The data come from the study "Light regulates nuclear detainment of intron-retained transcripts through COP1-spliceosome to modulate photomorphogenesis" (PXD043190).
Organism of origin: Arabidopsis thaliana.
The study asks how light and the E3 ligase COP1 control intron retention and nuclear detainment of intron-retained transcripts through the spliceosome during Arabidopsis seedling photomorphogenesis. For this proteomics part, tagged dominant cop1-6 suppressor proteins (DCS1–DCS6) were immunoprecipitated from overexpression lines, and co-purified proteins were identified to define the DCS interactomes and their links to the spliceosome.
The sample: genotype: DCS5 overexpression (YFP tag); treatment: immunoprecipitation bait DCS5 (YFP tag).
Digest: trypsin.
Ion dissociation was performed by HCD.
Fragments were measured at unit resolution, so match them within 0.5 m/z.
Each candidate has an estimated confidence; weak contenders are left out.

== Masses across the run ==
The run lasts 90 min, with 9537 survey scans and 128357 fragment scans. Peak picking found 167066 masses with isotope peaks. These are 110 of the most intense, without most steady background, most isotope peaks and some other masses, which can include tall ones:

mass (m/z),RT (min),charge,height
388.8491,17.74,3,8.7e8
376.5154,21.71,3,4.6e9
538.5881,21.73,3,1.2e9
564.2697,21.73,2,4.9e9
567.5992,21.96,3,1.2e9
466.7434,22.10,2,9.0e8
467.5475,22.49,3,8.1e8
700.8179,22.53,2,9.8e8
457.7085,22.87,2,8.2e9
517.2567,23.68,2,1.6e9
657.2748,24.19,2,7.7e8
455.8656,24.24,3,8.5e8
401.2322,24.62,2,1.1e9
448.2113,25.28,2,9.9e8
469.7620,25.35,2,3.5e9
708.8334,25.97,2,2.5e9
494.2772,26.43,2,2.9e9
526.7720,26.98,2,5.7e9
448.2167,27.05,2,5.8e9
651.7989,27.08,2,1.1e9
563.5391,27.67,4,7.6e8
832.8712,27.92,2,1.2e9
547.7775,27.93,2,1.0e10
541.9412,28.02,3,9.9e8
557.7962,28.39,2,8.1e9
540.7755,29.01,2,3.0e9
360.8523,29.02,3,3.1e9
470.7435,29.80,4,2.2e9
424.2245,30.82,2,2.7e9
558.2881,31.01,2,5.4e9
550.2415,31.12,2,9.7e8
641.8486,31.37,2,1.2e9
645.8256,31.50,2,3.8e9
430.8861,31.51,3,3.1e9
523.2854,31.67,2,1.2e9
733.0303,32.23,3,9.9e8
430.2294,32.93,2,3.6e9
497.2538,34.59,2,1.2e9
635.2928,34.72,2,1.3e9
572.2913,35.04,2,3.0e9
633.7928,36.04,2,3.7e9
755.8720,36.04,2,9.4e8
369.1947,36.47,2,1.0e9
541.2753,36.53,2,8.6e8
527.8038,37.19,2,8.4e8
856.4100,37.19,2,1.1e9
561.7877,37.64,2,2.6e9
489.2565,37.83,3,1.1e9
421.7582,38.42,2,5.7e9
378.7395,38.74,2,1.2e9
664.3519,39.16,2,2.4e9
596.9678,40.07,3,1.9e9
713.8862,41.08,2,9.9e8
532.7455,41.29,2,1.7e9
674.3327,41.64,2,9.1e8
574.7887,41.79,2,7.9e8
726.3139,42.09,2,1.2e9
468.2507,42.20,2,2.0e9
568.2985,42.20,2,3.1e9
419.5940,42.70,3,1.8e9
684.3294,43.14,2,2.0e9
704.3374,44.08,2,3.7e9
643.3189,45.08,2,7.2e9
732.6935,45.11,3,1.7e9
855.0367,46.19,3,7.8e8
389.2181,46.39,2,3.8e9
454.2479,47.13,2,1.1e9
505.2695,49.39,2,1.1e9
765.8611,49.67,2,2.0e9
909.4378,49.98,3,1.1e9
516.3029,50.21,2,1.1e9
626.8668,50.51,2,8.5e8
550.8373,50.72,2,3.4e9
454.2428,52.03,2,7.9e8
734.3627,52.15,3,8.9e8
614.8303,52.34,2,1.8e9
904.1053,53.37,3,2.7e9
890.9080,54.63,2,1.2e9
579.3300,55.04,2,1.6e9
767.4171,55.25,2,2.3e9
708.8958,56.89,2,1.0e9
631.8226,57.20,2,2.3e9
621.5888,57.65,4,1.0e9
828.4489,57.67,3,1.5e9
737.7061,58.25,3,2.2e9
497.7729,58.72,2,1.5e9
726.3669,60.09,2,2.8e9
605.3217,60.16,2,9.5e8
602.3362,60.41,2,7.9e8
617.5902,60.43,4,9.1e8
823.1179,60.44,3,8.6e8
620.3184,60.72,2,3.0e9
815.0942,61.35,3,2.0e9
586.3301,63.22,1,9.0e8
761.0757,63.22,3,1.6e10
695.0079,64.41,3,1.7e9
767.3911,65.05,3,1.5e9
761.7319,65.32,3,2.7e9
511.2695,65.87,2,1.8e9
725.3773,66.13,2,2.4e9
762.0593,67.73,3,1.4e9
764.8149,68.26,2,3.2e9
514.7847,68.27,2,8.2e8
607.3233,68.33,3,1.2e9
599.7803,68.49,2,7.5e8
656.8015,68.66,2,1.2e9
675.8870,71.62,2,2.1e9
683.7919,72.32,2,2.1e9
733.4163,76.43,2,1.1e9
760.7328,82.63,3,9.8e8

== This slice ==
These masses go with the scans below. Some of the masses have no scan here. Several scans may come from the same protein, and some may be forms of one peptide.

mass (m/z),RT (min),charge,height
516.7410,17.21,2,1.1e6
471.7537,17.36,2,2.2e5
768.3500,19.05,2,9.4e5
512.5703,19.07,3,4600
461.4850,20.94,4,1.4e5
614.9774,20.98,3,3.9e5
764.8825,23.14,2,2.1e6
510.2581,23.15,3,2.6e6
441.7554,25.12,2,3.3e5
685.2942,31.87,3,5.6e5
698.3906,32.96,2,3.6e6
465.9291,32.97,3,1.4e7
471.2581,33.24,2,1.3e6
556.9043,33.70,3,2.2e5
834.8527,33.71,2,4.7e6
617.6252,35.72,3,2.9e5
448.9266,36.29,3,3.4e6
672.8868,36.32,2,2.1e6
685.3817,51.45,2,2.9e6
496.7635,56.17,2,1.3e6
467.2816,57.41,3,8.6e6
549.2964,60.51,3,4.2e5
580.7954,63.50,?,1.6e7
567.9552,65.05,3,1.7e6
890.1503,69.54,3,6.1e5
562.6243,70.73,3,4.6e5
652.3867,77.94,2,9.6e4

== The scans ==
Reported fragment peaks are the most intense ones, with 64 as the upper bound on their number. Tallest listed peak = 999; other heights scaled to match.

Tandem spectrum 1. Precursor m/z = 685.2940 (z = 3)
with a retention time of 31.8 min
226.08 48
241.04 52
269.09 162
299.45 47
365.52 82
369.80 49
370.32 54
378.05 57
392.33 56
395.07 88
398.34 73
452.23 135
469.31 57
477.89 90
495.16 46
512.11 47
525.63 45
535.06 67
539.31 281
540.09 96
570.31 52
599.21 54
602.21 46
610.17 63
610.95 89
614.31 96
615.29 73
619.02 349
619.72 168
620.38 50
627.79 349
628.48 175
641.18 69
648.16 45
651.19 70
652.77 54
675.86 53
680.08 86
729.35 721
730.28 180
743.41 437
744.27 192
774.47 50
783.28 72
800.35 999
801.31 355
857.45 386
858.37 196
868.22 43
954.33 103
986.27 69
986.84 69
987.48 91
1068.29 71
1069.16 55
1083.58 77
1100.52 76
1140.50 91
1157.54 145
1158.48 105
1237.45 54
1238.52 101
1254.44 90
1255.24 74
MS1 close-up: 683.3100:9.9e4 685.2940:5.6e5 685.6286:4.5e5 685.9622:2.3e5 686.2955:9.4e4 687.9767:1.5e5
Peptide: DNRNNDAPGNENGFSGGYR
Estimated confidence: high
Competing matches: n/a
Protein: RGG repeats nuclear RNA binding protein C (RGGC, Q9LVT8)
Ion assignments:
b6^2: 365.52
y4: 452.23
b9^2: 477.89
y5: 539.31
y11-18^2: 570.31
b11^2: 599.21
b5: 614.31
y12-18^2: 619.02
y12^2: 627.79
b13-18^2: 675.86
b6: 729.35
b6 iso1: 730.28
y7: 743.41
y7 iso1: 744.27
b7-17: 783.28
b7: 800.35
b7 iso1: 801.31
y8: 857.45
y8 iso1: 858.37
b9: 954.33
y10: 1100.52
y11-17: 1140.50
y11: 1157.54
y11 iso1: 1158.48

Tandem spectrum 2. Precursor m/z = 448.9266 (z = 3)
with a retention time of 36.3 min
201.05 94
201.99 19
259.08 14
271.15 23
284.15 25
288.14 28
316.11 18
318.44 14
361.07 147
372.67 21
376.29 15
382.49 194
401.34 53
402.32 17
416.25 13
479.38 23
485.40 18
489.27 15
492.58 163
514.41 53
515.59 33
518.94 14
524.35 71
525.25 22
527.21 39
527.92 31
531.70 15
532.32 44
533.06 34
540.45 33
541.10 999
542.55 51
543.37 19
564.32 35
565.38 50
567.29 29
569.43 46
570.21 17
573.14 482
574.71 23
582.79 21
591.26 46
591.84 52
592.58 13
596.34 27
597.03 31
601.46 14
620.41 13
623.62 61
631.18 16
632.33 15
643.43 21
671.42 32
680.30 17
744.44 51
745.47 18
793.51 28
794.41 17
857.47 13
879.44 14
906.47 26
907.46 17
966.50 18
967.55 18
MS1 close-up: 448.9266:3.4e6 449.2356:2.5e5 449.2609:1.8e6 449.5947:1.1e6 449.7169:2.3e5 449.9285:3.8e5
Peptide: VTPM(+15.99)RTEIIIR
Estimated confidence: fairly high
Competing matches: n/a
Protein: Small ribosomal subunit protein uS3z (RPS3A, Q9SIP7) (or a close relative)
Ion assignments:
b2: 201.05
y2-17: 271.15
y2: 288.14
y6^2: 372.67
y9^3: 382.49
y3: 401.34
y3 iso1: 402.32
y4: 514.41
y8^2: 524.35
y9^2: 573.14
y10^2: 623.62
y5: 643.43
y6: 744.44
y6 iso1: 745.47

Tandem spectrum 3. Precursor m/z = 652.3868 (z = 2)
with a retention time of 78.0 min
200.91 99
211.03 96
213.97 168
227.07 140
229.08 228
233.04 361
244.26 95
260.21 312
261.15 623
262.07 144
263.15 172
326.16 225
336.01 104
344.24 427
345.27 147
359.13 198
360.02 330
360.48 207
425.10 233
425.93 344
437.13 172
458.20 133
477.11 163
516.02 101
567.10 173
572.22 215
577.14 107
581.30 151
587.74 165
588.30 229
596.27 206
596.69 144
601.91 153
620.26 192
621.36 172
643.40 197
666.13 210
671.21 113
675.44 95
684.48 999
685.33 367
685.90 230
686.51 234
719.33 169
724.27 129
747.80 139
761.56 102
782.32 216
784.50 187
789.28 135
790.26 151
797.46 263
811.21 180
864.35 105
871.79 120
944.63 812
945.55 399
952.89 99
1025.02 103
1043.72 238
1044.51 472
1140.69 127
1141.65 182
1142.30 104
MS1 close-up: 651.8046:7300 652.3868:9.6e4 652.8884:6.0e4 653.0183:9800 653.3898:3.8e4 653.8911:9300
Peptide: YPVFIPEVVKL
Estimated confidence: high
Competing matches: n/a
Protein: 3-ketoacyl-CoA synthase 6 (CUT1, Q9XF43) (or a close relative)
Ion assignments:
a2: 233.04
y2: 260.21
b2: 261.15
b5: 620.26
p-18^2: 643.40
y6: 684.48
y6 iso1: 685.33
y7: 797.46
y8: 944.63
y9: 1043.72
b9: 1044.51
y10: 1140.69

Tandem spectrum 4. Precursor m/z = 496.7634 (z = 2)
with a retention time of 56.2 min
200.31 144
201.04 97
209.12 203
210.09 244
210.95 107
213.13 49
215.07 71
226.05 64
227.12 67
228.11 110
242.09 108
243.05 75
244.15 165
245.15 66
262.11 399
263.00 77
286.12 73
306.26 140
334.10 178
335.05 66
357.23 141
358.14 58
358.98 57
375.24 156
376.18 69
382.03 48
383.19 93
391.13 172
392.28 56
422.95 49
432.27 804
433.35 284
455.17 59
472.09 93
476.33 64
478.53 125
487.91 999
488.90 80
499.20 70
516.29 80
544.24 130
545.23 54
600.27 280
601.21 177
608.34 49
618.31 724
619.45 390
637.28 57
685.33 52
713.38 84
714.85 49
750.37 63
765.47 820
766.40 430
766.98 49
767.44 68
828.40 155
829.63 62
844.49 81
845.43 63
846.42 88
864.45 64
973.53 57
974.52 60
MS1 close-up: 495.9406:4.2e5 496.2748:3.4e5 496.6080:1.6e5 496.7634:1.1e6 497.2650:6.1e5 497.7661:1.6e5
Peptide: unknown

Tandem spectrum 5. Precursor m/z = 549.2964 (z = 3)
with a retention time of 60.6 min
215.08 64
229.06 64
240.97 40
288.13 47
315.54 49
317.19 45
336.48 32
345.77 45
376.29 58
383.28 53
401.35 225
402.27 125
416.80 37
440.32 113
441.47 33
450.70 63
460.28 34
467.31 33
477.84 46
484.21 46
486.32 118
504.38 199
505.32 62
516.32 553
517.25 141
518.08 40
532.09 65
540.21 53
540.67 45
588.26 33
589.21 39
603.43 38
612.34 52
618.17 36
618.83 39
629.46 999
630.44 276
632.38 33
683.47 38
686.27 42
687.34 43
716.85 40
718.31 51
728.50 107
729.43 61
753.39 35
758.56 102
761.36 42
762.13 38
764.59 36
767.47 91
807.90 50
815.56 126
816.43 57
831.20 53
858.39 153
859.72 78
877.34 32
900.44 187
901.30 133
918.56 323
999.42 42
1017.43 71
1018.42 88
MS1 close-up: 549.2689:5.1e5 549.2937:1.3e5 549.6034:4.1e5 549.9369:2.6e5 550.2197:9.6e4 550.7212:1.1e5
Peptide: LTDKGNSDSVLDLLR
Estimated confidence: high
Competing matches: n/a
Protein: Mitochondrial transcription termination factor family protein (AN1_LOCUS5193, A0A654EK55)
Ion assignments:
b2: 215.08
y2: 288.13
y3: 401.35
b4-18: 440.32
b4-18 iso1: 441.47
y4: 516.32
y4 iso1: 517.25
y5: 629.46
y5 iso1: 630.44
y6: 728.50
y6 iso1: 729.43
y7: 815.56
y7 iso1: 816.43
b9-18: 900.44
b9-18 iso1: 901.30
b9: 918.56

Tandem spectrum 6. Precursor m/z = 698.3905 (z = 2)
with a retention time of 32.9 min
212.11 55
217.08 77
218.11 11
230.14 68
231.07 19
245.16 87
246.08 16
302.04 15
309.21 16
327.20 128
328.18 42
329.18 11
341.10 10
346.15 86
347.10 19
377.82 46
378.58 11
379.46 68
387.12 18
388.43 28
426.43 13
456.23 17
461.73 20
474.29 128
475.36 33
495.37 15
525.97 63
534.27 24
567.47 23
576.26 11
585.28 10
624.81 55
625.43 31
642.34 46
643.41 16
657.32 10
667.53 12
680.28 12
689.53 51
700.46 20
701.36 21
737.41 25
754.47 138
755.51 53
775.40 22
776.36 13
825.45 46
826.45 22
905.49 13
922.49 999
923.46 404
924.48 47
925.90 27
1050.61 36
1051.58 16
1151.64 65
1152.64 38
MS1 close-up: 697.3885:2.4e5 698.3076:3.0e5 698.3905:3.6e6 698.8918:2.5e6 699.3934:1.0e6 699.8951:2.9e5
Peptide: FPTKPAPPSQAVR
Estimated confidence: high
Competing matches: n/a
Protein: RGG repeats nuclear RNA binding protein C (RGGC, Q9LVT8)
Ion assignments:
a2: 217.08
b2: 245.16
y3-18: 327.20
b3: 346.15
y7^2: 377.82
y9^2: 461.73
b4: 474.29
b4 iso1: 475.36
y10^2: 525.97
y12^2: 624.81
b6: 642.34
b6 iso1: 643.41
p-18^2: 689.53
y7-17: 737.41
y7: 754.47
y7 iso1: 755.51
y8: 825.45
y8 iso1: 826.45
y9: 922.49
y10: 1050.61
y11: 1151.64
y11 iso1: 1152.64

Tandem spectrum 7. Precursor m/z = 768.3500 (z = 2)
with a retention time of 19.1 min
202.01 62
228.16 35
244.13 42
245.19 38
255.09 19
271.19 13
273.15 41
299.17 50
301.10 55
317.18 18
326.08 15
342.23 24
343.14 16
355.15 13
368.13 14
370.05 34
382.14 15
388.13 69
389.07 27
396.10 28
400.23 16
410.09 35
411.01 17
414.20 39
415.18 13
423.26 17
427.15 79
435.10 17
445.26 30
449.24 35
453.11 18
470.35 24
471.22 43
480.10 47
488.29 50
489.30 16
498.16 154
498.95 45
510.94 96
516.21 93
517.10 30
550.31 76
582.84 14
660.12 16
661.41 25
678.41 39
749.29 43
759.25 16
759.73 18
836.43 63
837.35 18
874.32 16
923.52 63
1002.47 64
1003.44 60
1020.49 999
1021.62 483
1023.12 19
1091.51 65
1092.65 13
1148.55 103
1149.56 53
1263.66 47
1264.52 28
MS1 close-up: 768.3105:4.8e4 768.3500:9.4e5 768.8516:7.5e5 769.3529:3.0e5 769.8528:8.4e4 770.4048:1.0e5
Peptide: SGGADGAPSSAQTGGTSK
Estimated confidence: high
Competing matches: n/a
Protein: hypothetical protein (AT9943_LOCUS18928, A0A7G2F7P3)
Ion assignments:
b3: 202.01
b4: 273.15
b5-18: 370.05
b5: 388.13
b6-18: 427.15
b6: 445.26
y5: 449.24
a7: 488.29
b7-18: 498.16
y11^2: 510.94
b7: 516.21
b7 iso1: 517.10
y6: 550.31
y7-17: 661.41
y7: 678.41
y8: 749.29
y9: 836.43
y9 iso1: 837.35
y10: 923.52
y11-18: 1002.47
y11: 1020.49
y11 iso1: 1021.62
y12: 1091.51
y12 iso1: 1092.65
y13: 1148.55
y13 iso1: 1149.56
y14: 1263.66
y14 iso1: 1264.52

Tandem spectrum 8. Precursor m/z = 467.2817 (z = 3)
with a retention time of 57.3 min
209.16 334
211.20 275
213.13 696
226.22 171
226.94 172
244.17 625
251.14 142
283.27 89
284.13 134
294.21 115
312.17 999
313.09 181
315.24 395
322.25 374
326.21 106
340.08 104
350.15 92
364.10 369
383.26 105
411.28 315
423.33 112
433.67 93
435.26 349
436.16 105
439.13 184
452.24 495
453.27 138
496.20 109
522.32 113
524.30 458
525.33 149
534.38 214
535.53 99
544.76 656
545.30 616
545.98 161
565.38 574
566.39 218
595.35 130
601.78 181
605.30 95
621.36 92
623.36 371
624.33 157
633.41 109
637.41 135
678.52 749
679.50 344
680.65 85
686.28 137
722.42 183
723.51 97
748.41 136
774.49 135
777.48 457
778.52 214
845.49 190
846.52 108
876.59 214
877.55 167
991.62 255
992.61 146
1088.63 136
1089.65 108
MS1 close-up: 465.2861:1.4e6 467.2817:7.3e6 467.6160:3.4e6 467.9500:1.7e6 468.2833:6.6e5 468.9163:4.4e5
Peptide: TPLPDVVIIHAPK
Estimated confidence: high
Competing matches: n/a
Protein: Small ribosomal subunit protein uS3z (RPS3A, Q9SIP7)
Ion assignments:
y2-18: 226.22
y6^3 or y4^2: 226.94
y2: 244.17
y5^2: 283.27
a3: 284.13
b3-18: 294.21
b3 or b6^2: 312.17
y3: 315.24
y6^2: 340.08
y4-17: 435.26
y4-17 iso1: 436.16
y8^2: 439.13
y4: 452.24
y4 iso1: 453.27
y9^2 or a5: 496.20
b5: 524.30
b5 iso1: 525.33
b10-18^2: 534.38
y10^2: 544.76
y5: 565.38
y5 iso1: 566.39
b6: 623.36
b6 iso1: 624.33
y6: 678.52
y6 iso1: 679.50
b7: 722.42
b7 iso1: 723.51
y7: 777.48
y7 iso1: 778.52
y8: 876.59
y9: 991.62
y9 iso1: 992.61
y10: 1088.63
y10 iso1: 1089.65

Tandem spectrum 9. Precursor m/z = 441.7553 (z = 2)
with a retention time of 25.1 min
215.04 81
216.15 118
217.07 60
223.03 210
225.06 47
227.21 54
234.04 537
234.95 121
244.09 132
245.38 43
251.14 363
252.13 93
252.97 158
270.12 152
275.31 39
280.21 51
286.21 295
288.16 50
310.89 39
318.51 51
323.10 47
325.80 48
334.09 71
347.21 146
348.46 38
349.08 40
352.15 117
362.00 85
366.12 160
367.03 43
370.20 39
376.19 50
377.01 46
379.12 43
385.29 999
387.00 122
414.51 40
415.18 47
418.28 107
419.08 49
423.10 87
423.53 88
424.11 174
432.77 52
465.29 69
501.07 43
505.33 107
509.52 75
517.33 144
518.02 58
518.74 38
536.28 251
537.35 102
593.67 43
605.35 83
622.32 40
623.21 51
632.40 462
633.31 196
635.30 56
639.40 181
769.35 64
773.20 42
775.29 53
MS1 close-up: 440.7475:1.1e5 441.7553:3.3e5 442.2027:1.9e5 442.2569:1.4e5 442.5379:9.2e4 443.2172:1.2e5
Peptide: LHDVALSK
Estimated confidence: high
Competing matches: n/a
Protein: Filament-like plant protein 6 (FPP6, Q9C698)
Ion assignments:
y2-18: 216.15
y2: 234.04
b2: 251.14
y3: 347.21
b3: 366.12
b3 iso1: 367.03
y7^2: 385.29
y4: 418.28
b4: 465.29
y5: 517.33
b5: 536.28
b5 iso1: 537.35
y6: 632.40
y6 iso1: 633.31
y7: 769.35

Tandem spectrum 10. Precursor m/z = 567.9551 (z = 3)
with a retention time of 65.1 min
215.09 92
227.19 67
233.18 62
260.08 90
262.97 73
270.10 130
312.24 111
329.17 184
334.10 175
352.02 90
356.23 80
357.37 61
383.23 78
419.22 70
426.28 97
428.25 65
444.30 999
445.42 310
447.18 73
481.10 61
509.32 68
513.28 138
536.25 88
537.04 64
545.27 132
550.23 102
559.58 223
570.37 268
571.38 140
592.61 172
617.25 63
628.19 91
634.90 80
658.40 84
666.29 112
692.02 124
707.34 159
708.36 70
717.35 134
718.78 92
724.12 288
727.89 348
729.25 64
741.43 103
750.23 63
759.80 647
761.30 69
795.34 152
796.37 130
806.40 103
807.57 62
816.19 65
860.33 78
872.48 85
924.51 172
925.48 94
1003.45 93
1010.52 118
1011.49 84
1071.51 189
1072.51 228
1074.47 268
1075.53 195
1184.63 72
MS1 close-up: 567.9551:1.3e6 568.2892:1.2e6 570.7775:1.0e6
Peptide: ALADM(+15.99)IFEHVDPSLK
Estimated confidence: high
Competing matches: n/a
Protein: Nicotinate-nucleotide pyrophosphorylase [carboxylating], chloroplastic (QPT, Q9ZU32)
Ion assignments:
y2: 260.08
y3-18: 329.17
y4-18: 426.28
y4: 444.30
y4 iso1: 445.42
y9^2: 536.25
y6: 658.40
y11^2: 666.29
y12^2: 724.12
y13^2: 759.80
y7: 795.34
y14^2: 816.19
y8: 924.51
y8 iso1: 925.48
y9: 1071.51
y10: 1184.63

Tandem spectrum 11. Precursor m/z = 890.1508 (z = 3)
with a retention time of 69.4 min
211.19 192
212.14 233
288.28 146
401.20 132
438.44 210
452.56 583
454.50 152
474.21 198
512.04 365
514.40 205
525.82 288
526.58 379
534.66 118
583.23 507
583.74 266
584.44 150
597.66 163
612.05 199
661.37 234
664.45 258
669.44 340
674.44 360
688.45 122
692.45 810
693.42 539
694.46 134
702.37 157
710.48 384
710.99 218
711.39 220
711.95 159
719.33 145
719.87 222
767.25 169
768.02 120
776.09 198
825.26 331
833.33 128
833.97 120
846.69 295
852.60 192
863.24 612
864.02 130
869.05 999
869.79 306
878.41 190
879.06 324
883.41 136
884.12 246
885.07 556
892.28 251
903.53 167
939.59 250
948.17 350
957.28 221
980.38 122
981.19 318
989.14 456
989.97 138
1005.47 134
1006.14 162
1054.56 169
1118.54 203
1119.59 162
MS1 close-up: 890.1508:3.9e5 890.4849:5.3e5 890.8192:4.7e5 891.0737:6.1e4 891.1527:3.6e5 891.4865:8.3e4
Peptide: none found

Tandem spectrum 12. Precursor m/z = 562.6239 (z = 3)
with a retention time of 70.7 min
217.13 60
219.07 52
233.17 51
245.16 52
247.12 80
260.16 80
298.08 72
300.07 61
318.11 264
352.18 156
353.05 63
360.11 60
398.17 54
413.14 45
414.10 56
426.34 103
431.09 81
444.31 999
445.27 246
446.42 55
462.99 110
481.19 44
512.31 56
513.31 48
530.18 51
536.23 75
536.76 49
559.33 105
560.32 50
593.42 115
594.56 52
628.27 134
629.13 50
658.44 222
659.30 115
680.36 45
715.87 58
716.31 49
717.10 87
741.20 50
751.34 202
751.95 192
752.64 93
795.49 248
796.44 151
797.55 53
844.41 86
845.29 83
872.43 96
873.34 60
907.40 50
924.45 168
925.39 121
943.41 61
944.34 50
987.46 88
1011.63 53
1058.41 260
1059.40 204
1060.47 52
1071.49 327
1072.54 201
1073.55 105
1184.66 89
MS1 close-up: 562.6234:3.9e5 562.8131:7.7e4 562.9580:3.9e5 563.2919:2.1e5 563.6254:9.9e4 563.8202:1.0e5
Against scan 10, this peptide measures about 15.99 Da lighter. Recurring here: scan 10's y2, y4, y6, y7, y8, y9, y9^2 and y10. Shifted by that mass, divided by the ion's charge: that scan's y12^2 to 715.87, y13^2 to 751.34.
Peptide: ALADMIFEHVDPSLK
Estimated confidence: high
Competing matches: n/a
Protein: Nicotinate-nucleotide pyrophosphorylase [carboxylating], chloroplastic (QPT, Q9ZU32)
Ion assignments:
y2: 260.16
y7^2: 398.17
y4-18: 426.34
y4: 444.31
y4 iso1: 445.27
y8^2: 462.99
y9^2: 536.23
y5: 559.33
y5 iso1: 560.32
y6: 658.44
y6 iso1: 659.30
y12^2: 715.87
y13^2: 751.34
y7: 795.49
y7 iso1: 796.44
y8: 924.45
y8 iso1: 925.39
y9: 1071.49
y9 iso1: 1072.54
y10: 1184.66

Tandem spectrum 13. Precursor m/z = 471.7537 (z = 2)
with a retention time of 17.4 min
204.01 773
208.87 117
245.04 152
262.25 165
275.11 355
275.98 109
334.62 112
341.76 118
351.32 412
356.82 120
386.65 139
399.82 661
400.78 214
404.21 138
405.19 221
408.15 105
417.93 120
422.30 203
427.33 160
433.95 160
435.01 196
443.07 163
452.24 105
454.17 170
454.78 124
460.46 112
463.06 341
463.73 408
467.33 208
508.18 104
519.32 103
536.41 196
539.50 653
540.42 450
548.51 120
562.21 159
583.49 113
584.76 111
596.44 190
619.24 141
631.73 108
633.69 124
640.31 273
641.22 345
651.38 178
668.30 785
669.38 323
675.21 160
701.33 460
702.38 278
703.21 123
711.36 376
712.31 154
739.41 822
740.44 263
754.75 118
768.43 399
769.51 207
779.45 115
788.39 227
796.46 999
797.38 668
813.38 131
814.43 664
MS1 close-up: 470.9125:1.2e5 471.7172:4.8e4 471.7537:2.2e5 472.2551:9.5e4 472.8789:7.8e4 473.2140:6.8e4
Peptide: GPIRDEAGK
Estimated confidence: high
Competing matches: n/a
Protein: Probable xyloglucan 6-xylosyltransferase 5 (XXT5, Q9CA75)
Ion assignments:
y2: 204.01
y3: 275.11
y4: 404.21
p-18^2: 463.06
y5: 519.32
b6-17: 651.38
b6: 668.30
b6 iso1: 669.38
y6: 675.21
b7: 739.41
b7 iso1: 740.44
y7: 788.39
b8: 796.46
b8 iso1: 797.38

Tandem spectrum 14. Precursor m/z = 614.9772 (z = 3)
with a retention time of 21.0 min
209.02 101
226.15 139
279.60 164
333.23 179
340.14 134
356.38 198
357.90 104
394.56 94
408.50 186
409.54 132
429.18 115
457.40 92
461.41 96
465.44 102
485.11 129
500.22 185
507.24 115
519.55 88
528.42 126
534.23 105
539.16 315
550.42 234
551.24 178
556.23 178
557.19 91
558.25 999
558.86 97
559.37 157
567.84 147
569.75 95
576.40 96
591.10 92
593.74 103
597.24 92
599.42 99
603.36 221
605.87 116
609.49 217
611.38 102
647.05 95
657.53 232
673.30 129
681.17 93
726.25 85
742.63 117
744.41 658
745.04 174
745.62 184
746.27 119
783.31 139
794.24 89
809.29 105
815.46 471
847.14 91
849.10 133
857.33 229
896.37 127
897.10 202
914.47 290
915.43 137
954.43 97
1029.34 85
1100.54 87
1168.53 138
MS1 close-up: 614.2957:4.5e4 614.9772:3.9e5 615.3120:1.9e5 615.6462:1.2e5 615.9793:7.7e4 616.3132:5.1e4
Peptide: KQVEAGEDGNASVPKGEK
Estimated confidence: high
Competing matches: n/a
Protein: Ras-related protein RABA1b (RABA1B, Q39222)
Ion assignments:
y3: 333.23
b3: 356.38
b8^2: 429.18
y4: 461.41
y9^2: 465.44
b5-17: 539.16
b11^2: 550.42
b5: 556.23
y5: 558.25
b12^2: 593.74
y6: 657.53
y7: 744.41
y16^2: 794.24
y8: 815.46
b17^2 or y17-18^2: 849.10
b8: 857.33
b9: 914.47
b9 iso1: 915.43

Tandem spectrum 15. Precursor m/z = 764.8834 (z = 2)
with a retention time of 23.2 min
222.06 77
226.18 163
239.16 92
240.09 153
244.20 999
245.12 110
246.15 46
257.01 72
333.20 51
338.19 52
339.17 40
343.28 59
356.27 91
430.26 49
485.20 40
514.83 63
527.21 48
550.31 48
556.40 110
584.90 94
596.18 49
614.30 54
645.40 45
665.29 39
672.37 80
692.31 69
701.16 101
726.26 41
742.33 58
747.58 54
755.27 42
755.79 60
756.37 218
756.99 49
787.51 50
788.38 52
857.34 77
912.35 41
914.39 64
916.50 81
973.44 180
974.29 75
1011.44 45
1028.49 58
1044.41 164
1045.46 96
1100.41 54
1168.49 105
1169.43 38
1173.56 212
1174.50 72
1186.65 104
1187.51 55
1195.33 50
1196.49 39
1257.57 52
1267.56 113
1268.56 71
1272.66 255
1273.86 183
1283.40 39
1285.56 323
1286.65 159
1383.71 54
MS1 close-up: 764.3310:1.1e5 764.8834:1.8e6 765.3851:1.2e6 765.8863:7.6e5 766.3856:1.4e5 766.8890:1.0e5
Relative to scan 14, this peptide measures about 314.16 Da lighter. Recurring here: scan 14's b3, b5, b8 and b9. Shifted by that mass: that scan's y5 to 244.20 (y2 here), y6 to 343.28 (y3 here), y7 to 430.26 (y4 here).
Peptide: KQVEAGEDGNASVPK
Estimated confidence: high
Competing matches: n/a
Protein: Ras-related protein RABA1b (RABA1B, Q39222)
Ion assignments:
y2-18: 226.18
b2-18: 239.16
b2-17: 240.09
y2: 244.20
b3-18: 338.19
y3: 343.28
b3: 356.27
y4: 430.26
b4: 485.20
b5: 556.40
b12-18^2: 584.90
b6-17: 596.18
y7: 672.37
y14^2: 701.16
b7: 742.33
y8: 787.51
b8: 857.34
b9: 914.39
y9: 916.50
y10: 973.44
y10 iso1: 974.29
b10-17: 1011.44
b10: 1028.49
y11: 1044.41
y11 iso1: 1045.46
b12-18: 1168.49
b12-18 iso1: 1169.43
y12: 1173.56
y12 iso1: 1174.50
b12: 1186.65
b12 iso1: 1187.51
b13-18: 1267.56
y13: 1272.66
b13: 1285.56
b13 iso1: 1286.65
y14-17: 1383.71

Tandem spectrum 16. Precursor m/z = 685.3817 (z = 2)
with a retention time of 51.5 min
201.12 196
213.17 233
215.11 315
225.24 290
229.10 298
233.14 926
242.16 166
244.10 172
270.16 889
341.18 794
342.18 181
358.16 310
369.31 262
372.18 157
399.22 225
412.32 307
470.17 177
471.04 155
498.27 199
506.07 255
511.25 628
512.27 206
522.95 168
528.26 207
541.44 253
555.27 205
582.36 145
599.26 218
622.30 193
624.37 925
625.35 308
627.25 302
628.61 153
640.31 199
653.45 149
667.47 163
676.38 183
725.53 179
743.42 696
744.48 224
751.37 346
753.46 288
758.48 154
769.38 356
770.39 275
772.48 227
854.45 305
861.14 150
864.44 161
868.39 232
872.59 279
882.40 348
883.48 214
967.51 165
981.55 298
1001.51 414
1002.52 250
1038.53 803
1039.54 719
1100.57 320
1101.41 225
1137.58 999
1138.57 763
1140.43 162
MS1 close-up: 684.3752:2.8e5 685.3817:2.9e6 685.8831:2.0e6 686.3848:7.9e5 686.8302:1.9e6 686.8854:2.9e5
Peptide: VGIVEEPDKAVLT
Estimated confidence: high
Competing matches: n/a
Protein: Bifunctional monothiol glutaredoxin-S16, chloroplastic (GRXS16, Q8H7F6)
Ion assignments:
y2: 233.14
a3: 242.16
b3: 270.16
b4: 369.31
y7^2: 372.18
b5: 498.27
b6: 627.25
p-18^2: 676.38
y7: 743.42
y7 iso1: 744.48
y8: 872.59
b9: 967.51
y9: 1001.51
y9 iso1: 1002.52
b10: 1038.53
y10: 1100.57
y10 iso1: 1101.41
b11: 1137.58
b11 iso1: 1138.57

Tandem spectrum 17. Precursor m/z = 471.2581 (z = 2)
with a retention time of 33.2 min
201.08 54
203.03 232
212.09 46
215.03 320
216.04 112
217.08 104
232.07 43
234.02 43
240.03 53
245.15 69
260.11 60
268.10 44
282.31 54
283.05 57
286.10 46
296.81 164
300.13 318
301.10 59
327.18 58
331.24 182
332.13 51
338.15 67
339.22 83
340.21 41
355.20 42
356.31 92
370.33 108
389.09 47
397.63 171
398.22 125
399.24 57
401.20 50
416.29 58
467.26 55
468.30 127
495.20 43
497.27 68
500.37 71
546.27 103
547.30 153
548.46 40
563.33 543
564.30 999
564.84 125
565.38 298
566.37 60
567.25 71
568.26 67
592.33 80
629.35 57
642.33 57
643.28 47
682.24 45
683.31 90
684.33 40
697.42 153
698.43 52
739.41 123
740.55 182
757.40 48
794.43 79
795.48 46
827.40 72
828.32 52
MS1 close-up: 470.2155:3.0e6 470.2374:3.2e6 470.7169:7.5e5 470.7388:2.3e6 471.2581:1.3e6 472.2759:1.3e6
Compared with scan 6, this peptide measures about 454.26 Da lighter. Shared peaks include that scan's b2 and b6. Shifted by that mass, divided by the ion's charge: scan 6's y7 to 300.13 (y3 here), y9 to 468.30 (y5 here), y11 to 697.42 (y7 here), y12^2 to 397.63 (y8^2 here).
Peptide: FPTKPAPPS
Estimated confidence: high
Competing matches: n/a
Protein: RGG repeats nuclear RNA binding protein C (RGGC, Q9LVT8)
Ion assignments:
y2: 203.03
b2: 245.15
y3: 300.13
b7^2: 370.33
y8^2: 397.63
y5: 468.30
b6: 642.33
y7: 697.42
y7 iso1: 698.43
b7: 739.41
y8: 794.43
y8 iso1: 795.48

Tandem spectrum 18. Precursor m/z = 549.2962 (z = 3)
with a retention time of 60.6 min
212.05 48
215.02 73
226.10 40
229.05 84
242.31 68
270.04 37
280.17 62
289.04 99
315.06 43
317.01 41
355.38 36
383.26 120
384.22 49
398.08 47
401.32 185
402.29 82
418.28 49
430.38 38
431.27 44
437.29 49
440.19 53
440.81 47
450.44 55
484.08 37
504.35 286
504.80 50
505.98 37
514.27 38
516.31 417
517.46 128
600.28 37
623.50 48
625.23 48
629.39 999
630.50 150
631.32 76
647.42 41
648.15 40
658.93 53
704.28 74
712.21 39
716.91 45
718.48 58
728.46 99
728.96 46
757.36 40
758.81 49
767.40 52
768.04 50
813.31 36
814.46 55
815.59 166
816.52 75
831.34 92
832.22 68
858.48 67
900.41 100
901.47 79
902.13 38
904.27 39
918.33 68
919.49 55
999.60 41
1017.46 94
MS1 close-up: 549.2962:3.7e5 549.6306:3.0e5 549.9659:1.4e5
The same precursor as scan 5 and at about the same time. Shared peaks include that scan's b9, y3, y4, y5, y6 and y7.
Peptide: LTDKGNSDSVLDLLR
Estimated confidence: high
Competing matches: n/a
Protein: Mitochondrial transcription termination factor family protein (AN1_LOCUS5193, A0A654EK55)
Ion assignments:
y3-18: 383.26
y3: 401.32
y4: 516.31
y4 iso1: 517.46
y5: 629.39
y5 iso1: 630.50
y12^2: 658.93
y6: 728.46
y7: 815.59
y7 iso1: 816.52
b8: 831.34
b9-18: 900.41
b9: 918.33
b10 or y9: 1017.46

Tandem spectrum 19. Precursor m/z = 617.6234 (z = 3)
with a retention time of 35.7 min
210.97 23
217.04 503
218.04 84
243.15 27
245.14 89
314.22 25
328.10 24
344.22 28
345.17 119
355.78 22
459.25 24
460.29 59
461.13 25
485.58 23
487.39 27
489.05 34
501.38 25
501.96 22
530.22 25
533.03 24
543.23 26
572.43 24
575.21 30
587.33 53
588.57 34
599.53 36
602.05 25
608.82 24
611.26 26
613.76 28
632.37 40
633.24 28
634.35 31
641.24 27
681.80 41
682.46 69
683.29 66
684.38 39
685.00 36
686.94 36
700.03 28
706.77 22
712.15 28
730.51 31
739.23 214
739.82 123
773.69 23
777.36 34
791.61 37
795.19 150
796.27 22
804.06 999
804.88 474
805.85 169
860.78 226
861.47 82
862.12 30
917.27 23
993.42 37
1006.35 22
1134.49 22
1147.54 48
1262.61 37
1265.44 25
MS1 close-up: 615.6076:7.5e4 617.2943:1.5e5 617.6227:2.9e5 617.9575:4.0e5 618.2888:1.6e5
Peptide: MIEDVNRSETTDDGLR
Estimated confidence: high
Competing matches: n/a
Protein: Probable inactive receptor kinase At2g26730 (At2g26730, O48788)
Ion assignments:
a2: 217.04
b2: 245.14
y3: 345.17
y4: 460.29
y4 iso1: 461.13
y11^2: 632.37
y12^2: 681.80
y13^2: 739.23
y7: 777.36
y14-18^2 or y14-17^2: 795.19
y14^2: 804.06
y15^2: 860.78
y9: 993.42

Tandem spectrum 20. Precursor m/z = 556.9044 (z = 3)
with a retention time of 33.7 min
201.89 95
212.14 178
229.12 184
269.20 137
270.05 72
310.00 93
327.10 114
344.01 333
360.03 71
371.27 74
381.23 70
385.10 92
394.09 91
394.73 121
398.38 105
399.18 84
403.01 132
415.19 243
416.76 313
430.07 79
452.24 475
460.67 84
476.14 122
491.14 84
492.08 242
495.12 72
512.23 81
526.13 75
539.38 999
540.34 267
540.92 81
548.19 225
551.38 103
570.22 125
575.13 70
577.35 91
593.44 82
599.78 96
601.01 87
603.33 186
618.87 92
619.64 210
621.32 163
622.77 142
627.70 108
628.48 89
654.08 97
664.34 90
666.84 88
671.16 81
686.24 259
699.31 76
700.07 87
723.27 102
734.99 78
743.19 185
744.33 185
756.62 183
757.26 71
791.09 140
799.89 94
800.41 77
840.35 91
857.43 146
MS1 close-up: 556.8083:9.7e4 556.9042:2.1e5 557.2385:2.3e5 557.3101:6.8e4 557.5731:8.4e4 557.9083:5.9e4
Compared with scan 1, this peptide measures about 385.17 Da lighter. Recurring here: that scan's y4, y5, y7, y8 and y12^2. Moved by the same mass: scan 1's b5 to 229.12 (b2 here), b6 to 344.01 (b3 here), b7 to 415.19 (b4 here).
Peptide: NNDAPGNENGFSGGYR
Estimated confidence: high
Competing matches: n/a
Protein: RGG repeats nuclear RNA binding protein C (RGGC, Q9LVT8)
Ion assignments:
b2: 229.12
b3-17: 327.10
b3: 344.01
b4: 415.19
y4: 452.24
b5-17: 495.12
b5: 512.23
y5: 539.38
y5 iso1: 540.34
y12^2: 627.70
y6: 686.24
y7: 743.19
y8: 857.43

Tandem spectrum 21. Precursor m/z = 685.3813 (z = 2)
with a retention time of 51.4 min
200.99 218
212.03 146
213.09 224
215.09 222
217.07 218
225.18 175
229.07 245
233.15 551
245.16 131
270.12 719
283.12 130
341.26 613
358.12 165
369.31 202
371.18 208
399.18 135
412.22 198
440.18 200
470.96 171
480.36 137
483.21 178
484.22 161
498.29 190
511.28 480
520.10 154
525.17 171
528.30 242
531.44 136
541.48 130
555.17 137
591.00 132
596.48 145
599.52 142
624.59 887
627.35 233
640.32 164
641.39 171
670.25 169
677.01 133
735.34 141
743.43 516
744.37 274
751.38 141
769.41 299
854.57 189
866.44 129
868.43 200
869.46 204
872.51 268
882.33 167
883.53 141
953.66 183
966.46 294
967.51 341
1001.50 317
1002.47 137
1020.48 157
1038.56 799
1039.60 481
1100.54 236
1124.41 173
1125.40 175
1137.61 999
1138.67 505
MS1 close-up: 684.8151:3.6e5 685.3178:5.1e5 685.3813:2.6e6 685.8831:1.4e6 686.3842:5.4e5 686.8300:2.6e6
Same precursor as scan 16 and at about the same time. Shared peaks include scan 16's b9, b10, b11, y2, y7, y8, y9 and y10.
Peptide: VGIVEEPDKAVLT
Estimated confidence: high
Competing matches: n/a
Protein: Bifunctional monothiol glutaredoxin-S16, chloroplastic (GRXS16, Q8H7F6)
Ion assignments:
y2: 233.15
b3: 270.12
a4: 341.26
b4: 369.31
b5-18: 480.36
b5: 498.29
y5: 531.44
b6: 627.35
y7: 743.43
y7 iso1: 744.37
y8: 872.51
b9: 967.51
y9: 1001.50
y9 iso1: 1002.47
b10-18: 1020.48
b10: 1038.56
b10 iso1: 1039.60
y10: 1100.54
b11: 1137.61
b11 iso1: 1138.67

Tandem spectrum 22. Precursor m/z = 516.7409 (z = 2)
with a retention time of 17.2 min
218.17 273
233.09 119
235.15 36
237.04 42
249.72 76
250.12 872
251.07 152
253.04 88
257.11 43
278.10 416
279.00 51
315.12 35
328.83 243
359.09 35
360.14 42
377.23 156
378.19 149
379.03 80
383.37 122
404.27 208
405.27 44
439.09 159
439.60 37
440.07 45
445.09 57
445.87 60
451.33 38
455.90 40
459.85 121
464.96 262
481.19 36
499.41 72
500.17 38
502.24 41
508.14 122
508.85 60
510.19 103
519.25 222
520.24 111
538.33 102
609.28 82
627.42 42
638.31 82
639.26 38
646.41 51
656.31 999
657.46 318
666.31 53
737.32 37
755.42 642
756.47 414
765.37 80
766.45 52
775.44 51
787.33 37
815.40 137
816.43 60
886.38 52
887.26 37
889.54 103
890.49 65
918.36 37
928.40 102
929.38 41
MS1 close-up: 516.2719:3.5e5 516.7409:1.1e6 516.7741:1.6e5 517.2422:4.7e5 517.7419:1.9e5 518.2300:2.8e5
Peptide: NYVHDGEAK
Estimated confidence: high
Competing matches: n/a
Protein: MLP-like protein 28 (MLP28, Q9SSK9) (or a close relative)
Ion assignments:
y2: 218.17
a2: 250.12
b2: 278.10
y6^2: 328.83
b3-17: 360.14
b3: 377.23
y4: 404.27
y4 iso1: 405.27
y8^2: 459.85
y5-17: 502.24
y5: 519.25
y6-18: 638.31
y6: 656.31
y6 iso1: 657.46
y7-18: 737.32
y7: 755.42
a7: 787.33
b7: 815.40
b7 iso1: 816.43
b8: 886.38
b8 iso1: 887.26

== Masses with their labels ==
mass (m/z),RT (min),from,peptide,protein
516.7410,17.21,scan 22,NYVHDGEAK,MLP28 (or a close relative)
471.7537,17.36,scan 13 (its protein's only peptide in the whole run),GPIRDEAGK,XXT5 (rests on one peptide)
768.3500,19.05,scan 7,SGGADGAPSSAQTGGTSK,hypothetical protein (A0A7G2F7P3)
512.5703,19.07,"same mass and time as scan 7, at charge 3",SGGADGAPSSAQTGGTSK,hypothetical protein (A0A7G2F7P3)
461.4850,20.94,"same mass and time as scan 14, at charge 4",KQVEAGEDGNASVPKGEK,RABA1B
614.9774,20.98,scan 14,KQVEAGEDGNASVPKGEK,RABA1B
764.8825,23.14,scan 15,KQVEAGEDGNASVPK,RABA1B
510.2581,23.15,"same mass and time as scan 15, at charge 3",KQVEAGEDGNASVPK,RABA1B
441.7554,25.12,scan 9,LHDVALSK,FPP6
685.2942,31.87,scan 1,DNRNNDAPGNENGFSGGYR,RGGC
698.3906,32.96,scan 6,FPTKPAPPSQAVR,RGGC
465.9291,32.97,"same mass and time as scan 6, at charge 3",FPTKPAPPSQAVR,RGGC
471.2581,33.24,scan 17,FPTKPAPPS,RGGC
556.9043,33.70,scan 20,NNDAPGNENGFSGGYR,RGGC
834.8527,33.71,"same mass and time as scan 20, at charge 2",NNDAPGNENGFSGGYR,RGGC
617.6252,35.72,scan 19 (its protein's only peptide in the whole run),MIEDVNRSETTDDGLR,At2g26730 (rests on one peptide)
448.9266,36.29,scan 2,VTPM(+15.99)RTEIIIR,RPS3A (or a close relative)
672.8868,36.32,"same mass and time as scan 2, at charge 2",VTPM(+15.99)RTEIIIR,RPS3A (or a close relative)
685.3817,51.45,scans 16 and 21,VGIVEEPDKAVLT,GRXS16
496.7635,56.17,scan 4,unknown,-
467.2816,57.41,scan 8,TPLPDVVIIHAPK,RPS3A
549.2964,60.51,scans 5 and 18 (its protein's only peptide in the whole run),LTDKGNSDSVLDLLR,Mitochondrial transcription termination factor family protein (A0A654EK55) (rests on one peptide)
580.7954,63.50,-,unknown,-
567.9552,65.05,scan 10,ALADM(+15.99)IFEHVDPSLK,QPT
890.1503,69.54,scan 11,unknown,-
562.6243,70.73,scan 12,ALADMIFEHVDPSLK,QPT
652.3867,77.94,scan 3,YPVFIPEVVKL,CUT1 (or a close relative)

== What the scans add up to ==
- Scans 1, 6, 17 and 20: 4 peptides of RGG repeats nuclear RNA binding protein C (RGGC, Q9LVT8). These scans cover residues 43-55 and 86-104 of its 357 residues.
- Scans 2 and 8: 2 peptides of Small ribosomal subunit protein uS3z (RPS3A, Q9SIP7). These scans cover residues 41-51 and 202-214 of its 250 residues. 1 of the peptides could also come from a close relative.
- Scans 14 and 15: 2 peptides of Ras-related protein RABA1b (RABA1B, Q39222). These scans cover residues 181-198 of its 216 residues.